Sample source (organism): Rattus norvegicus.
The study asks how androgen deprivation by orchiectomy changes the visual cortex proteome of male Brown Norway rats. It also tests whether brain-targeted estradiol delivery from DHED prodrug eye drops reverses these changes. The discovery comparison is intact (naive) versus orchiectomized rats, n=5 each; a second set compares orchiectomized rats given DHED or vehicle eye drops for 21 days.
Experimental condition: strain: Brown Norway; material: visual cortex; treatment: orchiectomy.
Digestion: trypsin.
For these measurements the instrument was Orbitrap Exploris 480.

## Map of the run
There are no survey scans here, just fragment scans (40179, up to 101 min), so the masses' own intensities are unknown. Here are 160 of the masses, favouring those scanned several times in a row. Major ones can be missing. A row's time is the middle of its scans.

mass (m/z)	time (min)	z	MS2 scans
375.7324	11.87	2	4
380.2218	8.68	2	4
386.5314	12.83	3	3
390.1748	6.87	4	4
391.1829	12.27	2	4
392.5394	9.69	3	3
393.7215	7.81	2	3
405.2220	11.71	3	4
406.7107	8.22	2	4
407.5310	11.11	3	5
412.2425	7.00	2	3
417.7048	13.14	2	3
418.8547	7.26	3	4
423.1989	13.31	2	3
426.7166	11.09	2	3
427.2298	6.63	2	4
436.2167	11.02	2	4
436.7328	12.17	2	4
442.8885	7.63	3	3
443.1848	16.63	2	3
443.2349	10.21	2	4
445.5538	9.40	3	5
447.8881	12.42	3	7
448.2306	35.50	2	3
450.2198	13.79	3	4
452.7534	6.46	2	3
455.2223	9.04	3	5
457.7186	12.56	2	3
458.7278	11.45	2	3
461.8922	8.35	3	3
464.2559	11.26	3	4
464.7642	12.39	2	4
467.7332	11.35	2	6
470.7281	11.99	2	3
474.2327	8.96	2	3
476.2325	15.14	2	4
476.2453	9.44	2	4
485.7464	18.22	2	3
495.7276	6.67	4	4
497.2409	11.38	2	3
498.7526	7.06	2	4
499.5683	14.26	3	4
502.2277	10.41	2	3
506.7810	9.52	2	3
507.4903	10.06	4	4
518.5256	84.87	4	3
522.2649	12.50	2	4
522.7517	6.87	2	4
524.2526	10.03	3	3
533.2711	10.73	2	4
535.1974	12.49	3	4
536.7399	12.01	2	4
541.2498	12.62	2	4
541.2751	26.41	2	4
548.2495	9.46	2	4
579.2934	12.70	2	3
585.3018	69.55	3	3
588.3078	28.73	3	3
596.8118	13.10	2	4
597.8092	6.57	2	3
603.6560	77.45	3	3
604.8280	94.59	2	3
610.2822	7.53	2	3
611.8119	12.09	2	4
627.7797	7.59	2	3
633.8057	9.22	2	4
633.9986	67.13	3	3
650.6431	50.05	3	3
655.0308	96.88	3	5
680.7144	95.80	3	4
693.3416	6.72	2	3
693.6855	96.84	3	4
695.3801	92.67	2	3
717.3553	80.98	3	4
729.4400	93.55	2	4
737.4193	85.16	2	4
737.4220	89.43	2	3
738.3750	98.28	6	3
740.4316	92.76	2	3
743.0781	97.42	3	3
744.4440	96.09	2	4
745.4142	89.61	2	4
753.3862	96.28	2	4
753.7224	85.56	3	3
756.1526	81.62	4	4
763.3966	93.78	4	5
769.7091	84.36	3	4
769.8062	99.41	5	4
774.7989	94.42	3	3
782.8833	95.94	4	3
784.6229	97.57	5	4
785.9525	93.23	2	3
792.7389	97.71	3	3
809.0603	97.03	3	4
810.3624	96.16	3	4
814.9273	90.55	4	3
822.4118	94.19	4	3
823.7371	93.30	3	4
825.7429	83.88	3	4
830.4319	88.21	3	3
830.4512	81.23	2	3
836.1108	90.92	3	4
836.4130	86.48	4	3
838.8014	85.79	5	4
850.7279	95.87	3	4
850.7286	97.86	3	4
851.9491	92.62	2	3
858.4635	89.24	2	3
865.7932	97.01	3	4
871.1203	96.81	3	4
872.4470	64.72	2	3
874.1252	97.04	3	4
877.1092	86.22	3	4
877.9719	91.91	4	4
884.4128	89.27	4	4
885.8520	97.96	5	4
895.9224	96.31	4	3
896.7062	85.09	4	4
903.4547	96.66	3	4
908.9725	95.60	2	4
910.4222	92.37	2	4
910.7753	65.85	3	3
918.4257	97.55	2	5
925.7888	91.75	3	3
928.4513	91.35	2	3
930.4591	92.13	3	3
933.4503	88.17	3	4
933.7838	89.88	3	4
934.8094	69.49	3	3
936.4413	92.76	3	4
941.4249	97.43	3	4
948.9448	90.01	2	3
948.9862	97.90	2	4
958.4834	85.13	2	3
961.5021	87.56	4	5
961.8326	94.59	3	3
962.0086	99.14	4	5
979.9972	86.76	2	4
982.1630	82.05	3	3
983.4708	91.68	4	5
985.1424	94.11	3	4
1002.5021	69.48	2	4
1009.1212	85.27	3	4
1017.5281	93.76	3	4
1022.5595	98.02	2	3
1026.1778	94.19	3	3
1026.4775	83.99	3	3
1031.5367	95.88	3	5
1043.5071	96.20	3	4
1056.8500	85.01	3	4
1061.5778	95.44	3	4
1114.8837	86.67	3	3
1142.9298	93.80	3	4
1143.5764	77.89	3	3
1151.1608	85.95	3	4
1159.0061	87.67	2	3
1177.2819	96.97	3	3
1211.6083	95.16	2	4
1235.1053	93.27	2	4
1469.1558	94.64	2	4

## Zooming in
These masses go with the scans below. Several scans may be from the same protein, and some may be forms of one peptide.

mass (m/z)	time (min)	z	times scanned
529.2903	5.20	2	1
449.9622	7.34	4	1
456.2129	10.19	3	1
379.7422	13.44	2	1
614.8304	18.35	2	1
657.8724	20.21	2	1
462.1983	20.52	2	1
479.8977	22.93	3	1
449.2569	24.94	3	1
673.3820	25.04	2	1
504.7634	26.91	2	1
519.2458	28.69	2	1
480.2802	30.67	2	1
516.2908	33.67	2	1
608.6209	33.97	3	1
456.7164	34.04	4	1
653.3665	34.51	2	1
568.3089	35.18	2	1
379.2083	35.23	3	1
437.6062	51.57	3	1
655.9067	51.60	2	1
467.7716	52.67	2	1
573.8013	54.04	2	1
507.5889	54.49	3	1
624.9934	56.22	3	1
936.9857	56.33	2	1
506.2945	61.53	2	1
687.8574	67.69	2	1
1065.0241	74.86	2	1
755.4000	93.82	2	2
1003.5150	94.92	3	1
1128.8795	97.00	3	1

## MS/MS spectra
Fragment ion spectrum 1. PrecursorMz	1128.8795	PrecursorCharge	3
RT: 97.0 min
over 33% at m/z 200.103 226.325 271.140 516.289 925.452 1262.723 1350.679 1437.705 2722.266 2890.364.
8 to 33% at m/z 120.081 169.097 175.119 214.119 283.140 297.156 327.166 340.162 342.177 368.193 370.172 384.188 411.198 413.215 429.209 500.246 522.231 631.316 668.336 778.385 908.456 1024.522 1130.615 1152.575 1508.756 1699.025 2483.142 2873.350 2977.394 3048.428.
Shortlist:
1. AAPSPSGGGGSGGGGGTPGPIGPPASGHPAVSSM[Oxidation]Q[Deamidated]GKRK 55%
2. AQTGTRC[Carbamidomethyl]DIRM[Oxidation]TQTPASLSASLGESVTITC[Carbamidomethyl]R 15%
Protein: mitogen-activated protein kinase kinase (Map2k4, A0A8I5ZS39), if the peptide is right
Explained peaks, taking the likeliest candidate:
327.166 b4
1437.705 y33^2

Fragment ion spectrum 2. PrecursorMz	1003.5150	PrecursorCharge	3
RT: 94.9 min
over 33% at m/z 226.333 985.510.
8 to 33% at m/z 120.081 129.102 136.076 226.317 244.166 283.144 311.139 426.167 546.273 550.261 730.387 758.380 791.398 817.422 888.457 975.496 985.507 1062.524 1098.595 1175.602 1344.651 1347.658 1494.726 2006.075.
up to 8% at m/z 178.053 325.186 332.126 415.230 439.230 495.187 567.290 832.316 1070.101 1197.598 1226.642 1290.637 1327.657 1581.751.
Shortlist:
1. FPGQNTLPGDGLFPLNNQLPPPSSTFPR 90%
Protein: Disks large-associated protein 4 (Dlgap4, P97839)
Explained peaks:
120.081 immonium F
325.186 internal PLN
439.230 internal PLNN
567.290 internal PLNNQ
758.380 b7
791.398 y7
888.457 y8
985.510 y9
1098.595 y10
1197.598 b12
1226.642 y11
1344.651 b13
Likely also present: YFDSFGDLSSASAIMGNPK [z=2] - y2 244.166, b2 311.139, y4 415.230, b3 426.167, y5 546.273, y7 730.387, y8 817.422, b7 832.316, y10 975.496, y11 1062.524, y12 1175.602, y13 1290.637, y14 1347.658, y15 1494.726, y16 1581.751

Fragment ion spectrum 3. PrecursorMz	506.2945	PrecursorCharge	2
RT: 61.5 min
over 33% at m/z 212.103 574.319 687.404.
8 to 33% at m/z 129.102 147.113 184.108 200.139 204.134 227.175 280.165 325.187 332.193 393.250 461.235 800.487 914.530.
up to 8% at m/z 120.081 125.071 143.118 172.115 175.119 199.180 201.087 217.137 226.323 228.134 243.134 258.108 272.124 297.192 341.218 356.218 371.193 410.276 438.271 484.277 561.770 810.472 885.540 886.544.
Shortlist:
1. VQPLAPGTTK 35%
Protein: Interleukin 13 receptor subunit alpha 1 (Il13ra1, A0A8I6A7D4), if the peptide is right
Explained peaks:
129.102 y1-18
147.113 y1
200.139 a2
228.134 b2
297.192 a3
325.187 b3
410.276 a4
438.271 b4
574.319 y6
687.404 y7

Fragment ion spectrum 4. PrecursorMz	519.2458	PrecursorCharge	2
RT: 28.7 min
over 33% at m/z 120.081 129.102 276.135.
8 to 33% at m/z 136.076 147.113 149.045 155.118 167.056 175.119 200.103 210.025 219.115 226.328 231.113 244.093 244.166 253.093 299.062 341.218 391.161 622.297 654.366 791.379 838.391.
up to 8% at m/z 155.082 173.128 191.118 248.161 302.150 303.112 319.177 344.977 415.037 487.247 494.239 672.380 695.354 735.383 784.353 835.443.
Shortlist:
1. M[Oxidation]VDDELATK 90%
Protein: Dihydrolipoamide acetyltransferase component of pyruvate dehydrogenase complex (Pdhx, A0ABK0LDD1)
Explained peaks:
129.102 y1-18
147.113 y1
219.115 a2
248.161 y2
487.247 p-64^2
791.379 y7

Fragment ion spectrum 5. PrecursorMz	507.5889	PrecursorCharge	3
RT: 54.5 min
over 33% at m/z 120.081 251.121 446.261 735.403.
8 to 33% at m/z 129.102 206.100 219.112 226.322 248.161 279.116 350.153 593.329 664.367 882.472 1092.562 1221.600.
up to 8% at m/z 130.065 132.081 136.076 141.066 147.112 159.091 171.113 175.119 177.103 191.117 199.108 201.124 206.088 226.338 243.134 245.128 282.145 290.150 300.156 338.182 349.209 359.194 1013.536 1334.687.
Shortlist:
1. ADIEGLMARPEYR 90%
Protein: Actin-associated protein FAM107A (Fam107a, A0ABZ3NNC9)
Explained peaks:
136.076 immonium Y
175.119 y1
282.145 b3-18
300.156 b3
338.182 y2
1092.562 y9
1221.600 y10
1334.687 y11
Likely also present: MFAAFPTTK [z=2] - y1 147.112, y2 248.161, b2 279.116, y3 349.209, b3 350.153, y4 446.261, y5 593.329, y6 664.367, y7 735.403, y8 882.472

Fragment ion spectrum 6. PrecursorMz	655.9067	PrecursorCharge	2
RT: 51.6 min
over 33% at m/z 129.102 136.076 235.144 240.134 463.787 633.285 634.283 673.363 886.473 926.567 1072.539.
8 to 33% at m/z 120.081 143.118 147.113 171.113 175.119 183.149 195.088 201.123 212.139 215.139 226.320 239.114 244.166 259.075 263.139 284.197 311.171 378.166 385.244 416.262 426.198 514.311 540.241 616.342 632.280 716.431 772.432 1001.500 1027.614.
Shortlist:
1. GLITPIIKDAAAK 90%
Protein: Dihydrolipoamide acetyltransferase component of pyruvate dehydrogenase complex (Pdhx, A0ABK0LDD1)
Explained peaks:
129.102 y1-18
143.118 a2
147.113 y1
171.113 b2
201.123 y2-17
284.197 b3
385.244 b4
463.787 y9^2
514.311 y10^2
716.431 y7
926.567 y9
1027.614 y10

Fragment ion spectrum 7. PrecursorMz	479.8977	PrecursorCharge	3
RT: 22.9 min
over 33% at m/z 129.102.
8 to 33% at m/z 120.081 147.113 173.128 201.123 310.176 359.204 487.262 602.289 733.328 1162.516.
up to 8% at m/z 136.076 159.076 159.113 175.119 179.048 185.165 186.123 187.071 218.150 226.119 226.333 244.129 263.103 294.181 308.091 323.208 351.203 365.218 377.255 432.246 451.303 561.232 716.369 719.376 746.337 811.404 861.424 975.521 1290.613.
Shortlist:
1. FKGEDKMDGAPSR 99%
Protein: Polypyrimidine tract-binding protein 2 (Ptbp2, Q66H20)
Explained peaks:
120.081 immonium F
175.119 y1
226.119 internal GAP
359.204 y3
487.262 y5
602.289 y6
733.328 y7
861.424 y8
1162.516 y11
1290.613 y12

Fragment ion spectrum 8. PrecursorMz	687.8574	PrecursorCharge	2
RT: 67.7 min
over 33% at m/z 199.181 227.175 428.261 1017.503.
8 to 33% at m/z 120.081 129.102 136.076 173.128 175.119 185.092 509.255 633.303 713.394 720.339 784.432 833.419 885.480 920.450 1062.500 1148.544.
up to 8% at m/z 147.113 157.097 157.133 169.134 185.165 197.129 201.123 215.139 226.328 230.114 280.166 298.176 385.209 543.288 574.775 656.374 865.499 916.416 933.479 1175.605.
Shortlist:
1. ILMPSLSPTMER 99%
Protein: Dihydrolipoamide acetyltransferase component of pyruvate dehydrogenase complex (Pdhx, A0ABK0LDD1)
Explained peaks:
157.097 internal PS-28
173.128 internal SL-28
175.119 y1
185.092 internal PS
199.181 a2
201.123 internal SL
227.175 b2
280.166 internal PSL-18
298.176 internal PSL
385.209 internal PSLS
509.255 y9^2
574.775 y10^2
633.303 y5
720.339 y6
833.419 y7
920.450 y8
1017.503 y9
1148.544 y10
Likely also present: KAC[Carbamidomethyl]GDSTLTQITAGLDPVGR [z=3] - y4 428.261, y5 543.288, y6 656.374, y7 713.394, y8 784.432, y9 885.480

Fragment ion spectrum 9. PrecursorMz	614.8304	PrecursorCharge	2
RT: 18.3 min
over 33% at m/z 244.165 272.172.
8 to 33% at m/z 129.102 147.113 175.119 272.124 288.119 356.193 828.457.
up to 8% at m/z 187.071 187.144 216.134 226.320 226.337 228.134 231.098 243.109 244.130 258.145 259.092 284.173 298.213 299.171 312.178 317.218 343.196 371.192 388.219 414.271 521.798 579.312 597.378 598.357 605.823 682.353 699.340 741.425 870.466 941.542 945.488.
Shortlist:
1. ADTISKSELHK 99%
Protein: Septin-8 (Septin8, B0BNF1)
Explained peaks:
129.102 y1-18
147.113 y1
187.071 b2
284.173 y2
288.119 b3
521.798 y9^2
579.312 y10^2
605.823 p-18^2
741.425 y6
828.457 y7
941.542 y8
945.488 b9

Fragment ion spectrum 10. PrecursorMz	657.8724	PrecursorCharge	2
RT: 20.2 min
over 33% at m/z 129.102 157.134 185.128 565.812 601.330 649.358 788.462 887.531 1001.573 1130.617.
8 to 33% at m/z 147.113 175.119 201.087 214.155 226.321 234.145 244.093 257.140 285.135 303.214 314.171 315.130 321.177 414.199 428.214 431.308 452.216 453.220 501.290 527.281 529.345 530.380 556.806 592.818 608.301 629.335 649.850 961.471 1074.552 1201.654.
Shortlist:
1. IAENVEEVKRK 99%
Protein: Syntaxin-1A (Stx1a, P32851)
Explained peaks:
129.102 y1-18
147.113 y1
157.134 a2
185.128 b2
201.087 internal AE
244.093 internal EN
303.214 y2
314.171 b3
315.130 internal AEN
414.199 internal AENV
428.214 b4
431.308 y3
501.290 y8^2
527.281 b5
530.380 y4
556.806 y9-18^2
565.812 y9^2
592.818 y10-17^2
601.330 y10^2
649.358 p-17^2
788.462 y6
887.531 y7
1001.573 y8
1130.617 y9
1201.654 y10

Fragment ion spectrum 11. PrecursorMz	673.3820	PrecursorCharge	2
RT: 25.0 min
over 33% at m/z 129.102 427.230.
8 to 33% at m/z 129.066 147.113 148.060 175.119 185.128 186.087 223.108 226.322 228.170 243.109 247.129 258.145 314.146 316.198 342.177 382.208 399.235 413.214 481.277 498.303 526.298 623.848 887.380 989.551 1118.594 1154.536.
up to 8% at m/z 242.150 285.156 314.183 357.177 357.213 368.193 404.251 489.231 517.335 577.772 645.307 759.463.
Shortlist:
1. VKETELELKEK 99%
Protein: Septin-8 (Septin8, B0BNF1)
Explained peaks:
129.102 y1-18
147.113 y1
228.170 b2
258.145 y2-18
357.213 b3
404.251 y3
517.335 y4
623.848 y10^2
759.463 y6
989.551 y8
1118.594 y9

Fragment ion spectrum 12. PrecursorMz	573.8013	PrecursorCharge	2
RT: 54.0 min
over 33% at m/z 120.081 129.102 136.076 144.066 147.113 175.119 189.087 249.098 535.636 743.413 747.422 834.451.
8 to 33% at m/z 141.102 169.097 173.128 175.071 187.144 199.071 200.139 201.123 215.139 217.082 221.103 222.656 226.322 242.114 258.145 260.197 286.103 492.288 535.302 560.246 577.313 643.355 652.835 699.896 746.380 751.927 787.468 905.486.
Shortlist:
1. SGPASGLMTLGR 90%
Protein: Disks large-associated protein 4 (Dlgap4, P97839)
Explained peaks:
175.119 y1
242.114 b3
577.313 y5
747.422 y7
834.451 y8
905.486 y9

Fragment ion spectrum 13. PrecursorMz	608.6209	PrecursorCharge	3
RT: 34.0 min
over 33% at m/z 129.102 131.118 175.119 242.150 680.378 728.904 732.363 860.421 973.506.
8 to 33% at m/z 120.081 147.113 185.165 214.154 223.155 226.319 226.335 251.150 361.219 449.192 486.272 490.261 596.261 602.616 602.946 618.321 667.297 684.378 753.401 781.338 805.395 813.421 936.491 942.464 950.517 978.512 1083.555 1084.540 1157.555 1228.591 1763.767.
Shortlist:
1. RRELEEETNAFNC[Carbamidomethyl]R 99%
Protein: Septin-8 (Septin8, B0BNF1)
Explained peaks:
120.081 immonium F
175.119 y1
449.192 y3
596.261 y4
602.616 p-18^3
602.946 p-17^3
667.297 y5
684.378 b5
781.338 y6
813.421 b6
942.464 b7
1157.555 b9
1228.591 b10
Likely also present: LQLQNQESVR [z=2] - b2 242.150, y3 361.219, y4 490.261, y5 618.321, y6 732.363, y7 860.421, y8 973.506

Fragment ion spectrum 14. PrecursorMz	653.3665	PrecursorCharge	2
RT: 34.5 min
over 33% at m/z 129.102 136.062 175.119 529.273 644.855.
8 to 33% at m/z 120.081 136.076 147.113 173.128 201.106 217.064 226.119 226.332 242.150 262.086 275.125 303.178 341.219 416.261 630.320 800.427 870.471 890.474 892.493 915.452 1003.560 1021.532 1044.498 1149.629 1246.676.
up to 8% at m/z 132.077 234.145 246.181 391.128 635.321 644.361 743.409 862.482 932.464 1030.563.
Shortlist:
1. RKEFLSELQR 99%
Protein: Septin-8 (Septin8, B0BNF1)
Explained peaks:
120.081 immonium F
175.119 y1
303.178 y2
416.261 y3
644.361 p-18^2
644.855 p-17^2
862.482 a7
890.474 b7
892.493 y7
1003.560 b8
1021.532 y8
1149.629 y9
Likely also present: M[Oxidation]NEDGLTPEQR [z=2] - b2 262.086, b3 391.128, y4 529.273, y5 630.320, y6 743.409, y7 800.427, y8 915.452, y9 1044.498

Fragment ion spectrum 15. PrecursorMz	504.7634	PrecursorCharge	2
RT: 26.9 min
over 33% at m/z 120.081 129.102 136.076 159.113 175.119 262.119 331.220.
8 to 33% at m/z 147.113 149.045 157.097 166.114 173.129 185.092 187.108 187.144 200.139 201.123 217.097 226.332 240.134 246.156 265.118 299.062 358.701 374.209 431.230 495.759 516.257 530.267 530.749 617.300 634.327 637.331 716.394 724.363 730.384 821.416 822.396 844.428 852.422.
Shortlist:
1. FNISTDRR 99%
Protein: Cold shock domain-containing protein E1 (Csde1, P18395)
Explained peaks:
120.081 immonium F
175.119 y1
262.119 b2
331.220 y2
374.209 y6^2
431.230 y7^2
495.759 p-18^2
530.267 y4-17
617.300 y5-17
634.327 y5
730.384 y6-17
844.428 y7-17

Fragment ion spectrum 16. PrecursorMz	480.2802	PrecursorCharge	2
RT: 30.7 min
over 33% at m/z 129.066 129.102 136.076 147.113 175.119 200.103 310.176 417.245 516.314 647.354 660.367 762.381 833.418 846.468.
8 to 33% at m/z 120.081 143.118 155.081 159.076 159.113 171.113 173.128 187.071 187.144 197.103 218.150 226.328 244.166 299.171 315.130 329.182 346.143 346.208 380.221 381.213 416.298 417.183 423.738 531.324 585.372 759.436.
Shortlist:
1. LSVEDKIR 99%
Protein: C-1-tetrahydrofolate synthase, cytoplasmic (Mthfd1, P27653)
Explained peaks:
173.128 a2
175.119 y1
380.221 y6^2
416.298 y3
423.738 y7^2
531.324 y4
660.367 y5
759.436 y6
846.468 y7
Likely also present: GAADMVAQAK [z=2] - b2 129.066, y1 147.113, b3 200.103, y2 218.150, b4 315.130, y3 346.208, y4 417.245, y5 516.314, y6 647.354, y7 762.381, y8 833.418

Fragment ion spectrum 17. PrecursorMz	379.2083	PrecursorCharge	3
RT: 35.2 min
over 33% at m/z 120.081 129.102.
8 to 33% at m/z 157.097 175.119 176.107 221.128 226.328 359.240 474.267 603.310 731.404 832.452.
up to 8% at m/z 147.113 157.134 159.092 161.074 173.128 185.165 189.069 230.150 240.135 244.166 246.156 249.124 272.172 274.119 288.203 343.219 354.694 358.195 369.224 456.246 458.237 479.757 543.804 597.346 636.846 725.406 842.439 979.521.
Shortlist:
1. GVFTKEDALR 99%
Protein: Dihydrolipoamide acetyltransferase component of pyruvate dehydrogenase complex (Pdhx, A0ABK0LDD1)
Explained peaks:
120.081 immonium F
129.102 a2
157.097 b2
175.119 y1
221.128 internal FT-28
230.150 internal TK
249.124 internal FT
288.203 y2
359.240 y3
474.267 y4
603.310 y5
731.404 y6
832.452 y7
979.521 y8

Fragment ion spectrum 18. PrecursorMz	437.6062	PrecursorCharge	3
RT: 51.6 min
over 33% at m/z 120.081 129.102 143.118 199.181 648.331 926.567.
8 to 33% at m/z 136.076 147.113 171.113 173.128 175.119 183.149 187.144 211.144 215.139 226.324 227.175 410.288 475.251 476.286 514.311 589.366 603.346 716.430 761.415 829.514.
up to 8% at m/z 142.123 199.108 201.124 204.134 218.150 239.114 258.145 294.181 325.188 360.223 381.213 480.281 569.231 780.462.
The same neutral mass as scan 6, in a different charge state and at about the same time. Recurring here: scan 6's b2, y1, y7, y9 and y10^2.
Shortlist:
1. GLITPIIKDAAAK 99%
Protein: Dihydrolipoamide acetyltransferase component of pyruvate dehydrogenase complex (Pdhx, A0ABK0LDD1)
Explained peaks:
129.102 y1-18
143.118 a2
147.113 y1
171.113 b2
183.149 internal PI-28
187.144 internal IT-28
199.108 internal TP
199.181 internal LI-28
201.124 y2-17
211.144 internal PI
215.139 internal IT
218.150 y2
227.175 internal LI
360.223 y4
475.251 y5
514.311 y10^2
603.346 y6
716.430 y7
829.514 y8
926.567 y9

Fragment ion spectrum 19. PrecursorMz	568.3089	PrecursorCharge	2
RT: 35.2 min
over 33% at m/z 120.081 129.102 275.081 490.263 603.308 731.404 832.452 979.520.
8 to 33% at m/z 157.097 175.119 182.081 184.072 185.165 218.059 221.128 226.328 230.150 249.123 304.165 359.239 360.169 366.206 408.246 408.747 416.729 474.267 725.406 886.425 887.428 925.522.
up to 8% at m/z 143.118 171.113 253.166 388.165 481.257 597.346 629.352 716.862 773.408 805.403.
Same neutral mass as scan 17, at another charge and at about the same time. The peaks in common include scan 17's b2, y1, y3, y4, y5, y6, y7 and y8.
Shortlist:
1. GVFTKEDALR 99%
Protein: Dihydrolipoamide acetyltransferase component of pyruvate dehydrogenase complex (Pdhx, A0ABK0LDD1)
Explained peaks:
120.081 immonium F
129.102 a2
157.097 b2
175.119 y1
221.128 internal FT-28
230.150 internal TK
249.123 internal FT
304.165 b3
359.239 y3
366.206 y6^2
416.729 y7^2
474.267 y4
481.257 b9^2
490.263 y8^2
603.308 y5
731.404 y6
832.452 y7
979.520 y8

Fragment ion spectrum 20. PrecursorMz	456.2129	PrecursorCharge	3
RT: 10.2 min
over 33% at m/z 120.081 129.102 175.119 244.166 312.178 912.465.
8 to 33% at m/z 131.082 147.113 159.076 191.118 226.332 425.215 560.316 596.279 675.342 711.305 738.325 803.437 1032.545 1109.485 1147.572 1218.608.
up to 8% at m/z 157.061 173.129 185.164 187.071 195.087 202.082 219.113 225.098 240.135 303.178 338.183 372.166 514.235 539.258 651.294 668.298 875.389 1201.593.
Shortlist:
1. GTVSFHSHSDHR 99%
Protein: Cold shock domain-containing protein E1 (Csde1, P18395)
Explained peaks:
120.081 immonium F
131.082 a2
159.076 b2
175.119 y1
240.135 b3-18
312.178 y2
372.166 internal SFH
514.235 y4
651.294 y5
738.325 y6
875.389 y7
1109.485 y9
Likely also present: FADTQKDKEQR [z=3] - b2 219.113, y2 303.178, y4 560.316, y5 675.342, y6 803.437, y8 1032.545, y9 1147.572, y10 1218.608

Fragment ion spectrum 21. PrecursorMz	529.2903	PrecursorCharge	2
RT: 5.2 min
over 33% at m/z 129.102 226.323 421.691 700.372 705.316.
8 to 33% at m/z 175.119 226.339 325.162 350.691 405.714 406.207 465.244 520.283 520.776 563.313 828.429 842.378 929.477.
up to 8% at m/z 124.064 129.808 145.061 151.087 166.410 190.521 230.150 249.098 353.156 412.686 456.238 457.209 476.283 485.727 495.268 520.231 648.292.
Shortlist:
1. KTQHSTLSR 99%
Protein: Syntaxin-1A (Stx1a, P32851) (or a close relative)
Explained peaks:
175.119 y1
230.150 b2
350.691 y6^2
353.156 internal QHS
405.714 y7-18^2
406.207 y7-17^2
456.238 y8-18^2
465.244 y8^2
476.283 y4
495.268 b4
520.283 p-18^2
520.776 p-17^2
563.313 y5
700.372 y6
828.429 y7
929.477 y8

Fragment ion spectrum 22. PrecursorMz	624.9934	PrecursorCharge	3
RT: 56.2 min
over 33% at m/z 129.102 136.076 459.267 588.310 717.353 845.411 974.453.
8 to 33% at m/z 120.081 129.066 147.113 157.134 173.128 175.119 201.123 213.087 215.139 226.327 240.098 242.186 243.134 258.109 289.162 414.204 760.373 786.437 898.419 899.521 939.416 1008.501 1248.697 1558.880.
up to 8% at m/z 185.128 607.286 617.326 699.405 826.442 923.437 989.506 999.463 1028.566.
Shortlist:
1. LKSIEQSIEQEEGLNR 98%
Protein: Syntaxin-1A (Stx1a, P32851)
Explained peaks:
173.128 internal SI-28
175.119 y1
201.123 internal SI
215.139 internal IE-28
240.098 internal EQ-18
242.186 b2
243.134 internal IE
258.109 internal EQ
289.162 y2
414.204 y7-18^2
459.267 y4
588.310 y5
699.405 b6
717.353 y6
786.437 b7
845.411 y7
899.521 b8
974.453 y8
1028.566 b9

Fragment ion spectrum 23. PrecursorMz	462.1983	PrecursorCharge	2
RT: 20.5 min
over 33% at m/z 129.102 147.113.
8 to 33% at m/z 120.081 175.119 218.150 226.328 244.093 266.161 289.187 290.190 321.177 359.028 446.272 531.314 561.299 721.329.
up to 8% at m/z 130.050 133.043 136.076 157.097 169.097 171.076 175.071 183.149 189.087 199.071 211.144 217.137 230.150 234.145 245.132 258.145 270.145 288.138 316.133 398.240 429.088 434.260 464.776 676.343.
Shortlist:
1. DSC[Carbamidomethyl]DSALR 90%
Protein: F-actin-capping protein subunit alpha-1 (Capza1, B2GUZ5)
Explained peaks:
133.043 immonium C(cam)
175.071 a2
175.119 y1
446.272 y4
561.299 y5
721.329 y6

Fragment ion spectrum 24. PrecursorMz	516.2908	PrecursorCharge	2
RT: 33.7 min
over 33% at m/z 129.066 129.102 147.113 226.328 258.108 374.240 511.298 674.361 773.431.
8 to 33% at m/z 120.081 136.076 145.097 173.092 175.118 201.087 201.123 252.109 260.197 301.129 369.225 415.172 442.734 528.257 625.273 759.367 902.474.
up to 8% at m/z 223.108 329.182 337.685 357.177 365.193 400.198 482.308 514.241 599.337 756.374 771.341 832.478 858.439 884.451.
Shortlist:
1. KAEEERLR via the M+1 peak 10%
2. QEIEKEKK 10%
3. QELEKEKK 10%
Explained peaks, taking the likeliest candidate:
175.118 y1
329.182 b3
442.734 y7-18^2
884.451 y7-18
902.474 y7

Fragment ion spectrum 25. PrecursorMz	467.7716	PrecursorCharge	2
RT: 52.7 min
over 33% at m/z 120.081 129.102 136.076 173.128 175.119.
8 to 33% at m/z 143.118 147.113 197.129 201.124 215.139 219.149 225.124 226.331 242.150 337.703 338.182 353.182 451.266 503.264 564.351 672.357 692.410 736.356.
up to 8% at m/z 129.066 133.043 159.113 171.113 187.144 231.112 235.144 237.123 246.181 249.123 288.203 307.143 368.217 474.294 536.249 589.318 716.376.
Shortlist:
1. ELQILYR 99%
Protein: Kv channel-interacting protein 4 (Kcnip4, Q99MG9)
Explained peaks:
136.076 immonium Y
175.119 y1
215.139 a2
225.124 b2-18
338.182 y2
353.182 b3-18
451.266 y3
564.351 y4
692.410 y5

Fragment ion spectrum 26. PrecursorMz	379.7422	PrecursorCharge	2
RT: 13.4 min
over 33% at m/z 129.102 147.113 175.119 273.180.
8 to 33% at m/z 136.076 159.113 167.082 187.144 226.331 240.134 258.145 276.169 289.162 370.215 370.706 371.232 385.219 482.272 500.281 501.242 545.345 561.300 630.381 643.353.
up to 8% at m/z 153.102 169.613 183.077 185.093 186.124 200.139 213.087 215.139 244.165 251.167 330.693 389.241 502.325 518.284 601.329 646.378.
Shortlist:
1. KAAVELK 90%
Protein: Meiosis regulator and mRNA stability factor 1 (Marf1, Q8VIG2)
Explained peaks:
129.102 y1-18
147.113 y1
200.139 b2
371.232 p-17^2
389.241 y3
630.381 y6

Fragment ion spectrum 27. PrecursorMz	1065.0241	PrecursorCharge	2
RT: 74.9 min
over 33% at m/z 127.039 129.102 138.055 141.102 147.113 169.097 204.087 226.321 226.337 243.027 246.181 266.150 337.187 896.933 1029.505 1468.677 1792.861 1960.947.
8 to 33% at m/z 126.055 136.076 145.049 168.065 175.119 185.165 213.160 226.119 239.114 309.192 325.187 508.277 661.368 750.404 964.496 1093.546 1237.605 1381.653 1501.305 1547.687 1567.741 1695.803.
Shortlist:
1. APPAPGAVSGSSGEVDELFDVK 99%
Protein: Coatomer subunit epsilon (Cope, A6KA59)
Explained peaks:
129.102 y1-18
141.102 a2
147.113 y1
169.097 b2
226.119 internal APG
246.181 y2
266.150 b3
309.192 a4
325.187 internal PGAV
337.187 b4
508.277 y4
661.368 b8
750.404 y6
896.933 y18^2
964.496 y8
1029.505 y21^2
1093.546 y9
1237.605 y11
1381.653 y13
1468.677 y14
1567.741 y15
1695.803 y17
1792.861 y18
1960.947 y20

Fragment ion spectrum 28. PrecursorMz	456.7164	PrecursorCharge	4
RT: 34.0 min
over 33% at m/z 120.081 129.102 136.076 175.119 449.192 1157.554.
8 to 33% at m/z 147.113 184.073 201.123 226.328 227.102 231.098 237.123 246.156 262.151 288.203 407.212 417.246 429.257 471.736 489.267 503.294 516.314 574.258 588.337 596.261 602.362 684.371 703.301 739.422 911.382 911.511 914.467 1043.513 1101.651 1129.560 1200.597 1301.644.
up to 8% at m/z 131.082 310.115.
Same neutral mass as scan 13, in a different charge state and at about the same time. Shared peaks include scan 13's b9, y1, y3 and y4.
Shortlist:
1. RRELEEETNAFNC[Carbamidomethyl]R 99%
Protein: Septin-8 (Septin8, B0BNF1)
Explained peaks:
120.081 immonium F
175.119 y1
407.212 b6^2
449.192 y3
471.736 b7^2
596.261 y4
1043.513 b8
1129.560 a9
1157.554 b9

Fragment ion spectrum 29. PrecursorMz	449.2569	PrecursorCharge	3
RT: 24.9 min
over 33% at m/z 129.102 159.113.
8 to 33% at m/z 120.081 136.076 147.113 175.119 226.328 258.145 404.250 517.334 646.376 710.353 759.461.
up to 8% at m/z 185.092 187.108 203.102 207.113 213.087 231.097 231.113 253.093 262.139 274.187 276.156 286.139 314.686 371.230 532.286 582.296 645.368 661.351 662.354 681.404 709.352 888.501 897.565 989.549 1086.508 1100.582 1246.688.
The same neutral mass as scan 11, at another charge and at about the same time. The peaks in common include scan 11's y1, y3, y4, y6 and y8.
Shortlist:
1. VKETELELKEK 99%
Protein: Septin-8 (Septin8, B0BNF1)
Explained peaks:
129.102 y1-18
147.113 y1
258.145 y2-18
276.156 y2
314.686 y5-18^2
371.230 y6-18^2
404.250 y3
517.334 y4
646.376 y5
759.461 y6
888.501 y7
989.549 y8
1100.582 y9-18
1246.688 y10

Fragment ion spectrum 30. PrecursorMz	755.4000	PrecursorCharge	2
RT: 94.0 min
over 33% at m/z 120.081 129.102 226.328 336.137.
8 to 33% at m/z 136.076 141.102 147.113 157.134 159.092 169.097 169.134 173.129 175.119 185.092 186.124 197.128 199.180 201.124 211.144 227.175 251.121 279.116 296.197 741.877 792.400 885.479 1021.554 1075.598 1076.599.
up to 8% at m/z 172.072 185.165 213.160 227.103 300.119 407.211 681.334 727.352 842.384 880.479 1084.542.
Shortlist:
1. MFGVPVVVAMNAFK 90%
Protein: C-1-tetrahydrofolate synthase, cytoplasmic (Mthfd1, P27653)
Explained peaks:
120.081 immonium F
129.102 y1-18
147.113 y1
251.121 a2
279.116 b2
296.197 internal VPV
336.137 b3
681.334 y6
1075.598 y10

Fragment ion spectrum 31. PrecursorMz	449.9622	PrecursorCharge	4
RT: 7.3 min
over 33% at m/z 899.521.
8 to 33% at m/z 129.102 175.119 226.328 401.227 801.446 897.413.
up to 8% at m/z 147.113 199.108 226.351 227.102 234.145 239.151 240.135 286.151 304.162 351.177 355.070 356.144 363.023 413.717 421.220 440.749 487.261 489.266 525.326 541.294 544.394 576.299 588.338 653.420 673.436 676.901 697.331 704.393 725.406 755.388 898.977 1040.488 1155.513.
Shortlist:
1. VRQEEDGRHQEEER 90%
Protein: Afadin (Afdn, O35889)
Explained peaks:
175.119 y1
239.151 b2-17
286.151 y2-18
304.162 y2
1040.488 y8
1155.513 y9

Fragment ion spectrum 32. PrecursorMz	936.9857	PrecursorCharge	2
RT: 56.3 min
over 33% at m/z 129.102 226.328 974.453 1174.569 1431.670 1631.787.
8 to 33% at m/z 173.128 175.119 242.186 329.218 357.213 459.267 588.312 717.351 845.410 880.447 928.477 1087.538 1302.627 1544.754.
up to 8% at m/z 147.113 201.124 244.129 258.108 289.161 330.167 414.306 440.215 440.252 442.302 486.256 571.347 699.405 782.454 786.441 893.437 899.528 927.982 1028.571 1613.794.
Same neutral mass as scan 22, in a different charge state and at about the same time. The peaks in common include that scan's b9, y1, y2, y4, y5, y6, y7 and y8.
Shortlist:
1. LKSIEQSIEQEEGLNR 99%
Protein: Syntaxin-1A (Stx1a, P32851)
Explained peaks:
173.128 internal SI-28
175.119 y1
201.124 internal SI
242.186 b2
258.108 internal EQ
289.161 y2
329.218 b3
330.167 internal SIE
414.306 a4
442.302 b4
459.267 y4
571.347 b5
588.312 y5
699.405 b6
717.351 y6
786.441 b7
845.410 y7
880.447 y15^2
927.982 p-18^2
928.477 p-17^2
974.453 y8
1028.571 b9
1087.538 y9
1174.569 y10
1302.627 y11
1431.670 y12
1544.754 y13
1631.787 y14

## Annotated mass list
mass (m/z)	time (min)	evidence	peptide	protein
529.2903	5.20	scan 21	KTQHSTLSR	Stx1a (or a close relative)
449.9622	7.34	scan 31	VRQEEDGRHQEEER	Afdn
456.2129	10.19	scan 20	GTVSFHSHSDHR	Csde1
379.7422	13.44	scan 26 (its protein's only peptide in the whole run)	KAAVELK	Marf1 (rests on one peptide)
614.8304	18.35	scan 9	ADTISKSELHK	Septin8
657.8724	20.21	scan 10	IAENVEEVKRK	Stx1a
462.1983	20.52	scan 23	DSC[Carbamidomethyl]DSALR	Capza1
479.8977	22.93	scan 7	FKGEDKMDGAPSR	Ptbp2
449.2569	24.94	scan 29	VKETELELKEK	Septin8
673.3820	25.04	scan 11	VKETELELKEK	Septin8
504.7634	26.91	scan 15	FNISTDRR	Csde1
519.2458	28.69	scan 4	M[Oxidation]VDDELATK	Pdhx
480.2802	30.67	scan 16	LSVEDKIR	Mthfd1
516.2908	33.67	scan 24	KAEEERLR via the M+1 peak (only a guess)	-
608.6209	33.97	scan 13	RRELEEETNAFNC[Carbamidomethyl]R	Septin8
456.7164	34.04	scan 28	RRELEEETNAFNC[Carbamidomethyl]R	Septin8
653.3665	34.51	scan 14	RKEFLSELQR	Septin8
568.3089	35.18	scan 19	GVFTKEDALR	Pdhx
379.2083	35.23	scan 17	GVFTKEDALR	Pdhx
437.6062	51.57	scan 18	GLITPIIKDAAAK	Pdhx
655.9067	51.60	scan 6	GLITPIIKDAAAK	Pdhx
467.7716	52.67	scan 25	ELQILYR	Kcnip4
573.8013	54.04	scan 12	SGPASGLMTLGR	Dlgap4
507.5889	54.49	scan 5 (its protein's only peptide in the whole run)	ADIEGLMARPEYR	Fam107a (rests on one peptide)
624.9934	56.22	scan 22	LKSIEQSIEQEEGLNR	Stx1a
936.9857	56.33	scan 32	LKSIEQSIEQEEGLNR	Stx1a
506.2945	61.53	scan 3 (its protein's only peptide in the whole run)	VQPLAPGTTK (only a guess)	Il13ra1, if the peptide is right (rests on one peptide)
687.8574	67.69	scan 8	ILMPSLSPTMER	Pdhx
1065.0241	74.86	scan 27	APPAPGAVSGSSGEVDELFDVK	Cope
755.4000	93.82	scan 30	MFGVPVVVAMNAFK	Mthfd1
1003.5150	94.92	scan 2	FPGQNTLPGDGLFPLNNQLPPPSSTFPR	Dlgap4
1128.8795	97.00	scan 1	AAPSPSGGGGSGGGGGTPGPIGPPASGHPAVSSM[Oxidation]Q[Deamidated]GKRK (uncertain)	Map2k4, if the peptide is right

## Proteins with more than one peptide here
- Scans 2 and 12: 2 peptides of Disks large-associated protein 4 (Dlgap4, P97839). These scans cover residues 46-73 and 220-231 of its 992 residues.
- Scans 4, 6, 8, 17, 18 and 19: 4 peptides of Dihydrolipoamide acetyltransferase component of pyruvate dehydrogenase complex (Pdhx, A0ABK0LDD1). These scans cover residues 91-102, 243-252, 406-418 and 511-519 of its 535 residues.
- Scans 9, 11, 13, 14, 28 and 29: 4 peptides of Septin-8 (Septin8, B0BNF1). These scans cover residues 188-198, 330-339, 352-362 and 388-401 of its 442 residues.
- Scans 10, 21, 22 and 32: 3 peptides of Syntaxin-1A (Stx1a, P32851). These scans cover residues 47-57, 93-108 and 117-125 of its 288 residues. 1 of the peptides could also come from a close relative.
- Scans 15 and 20: 2 peptides of Cold shock domain-containing protein E1 (Csde1, P18395). These scans cover residues 318-325 and 416-427 of its 798 residues.
- Scans 16 and 30: 2 peptides of C-1-tetrahydrofolate synthase, cytoplasmic (Mthfd1, P27653). These scans cover residues 747-760 and 820-827 of its 935 residues.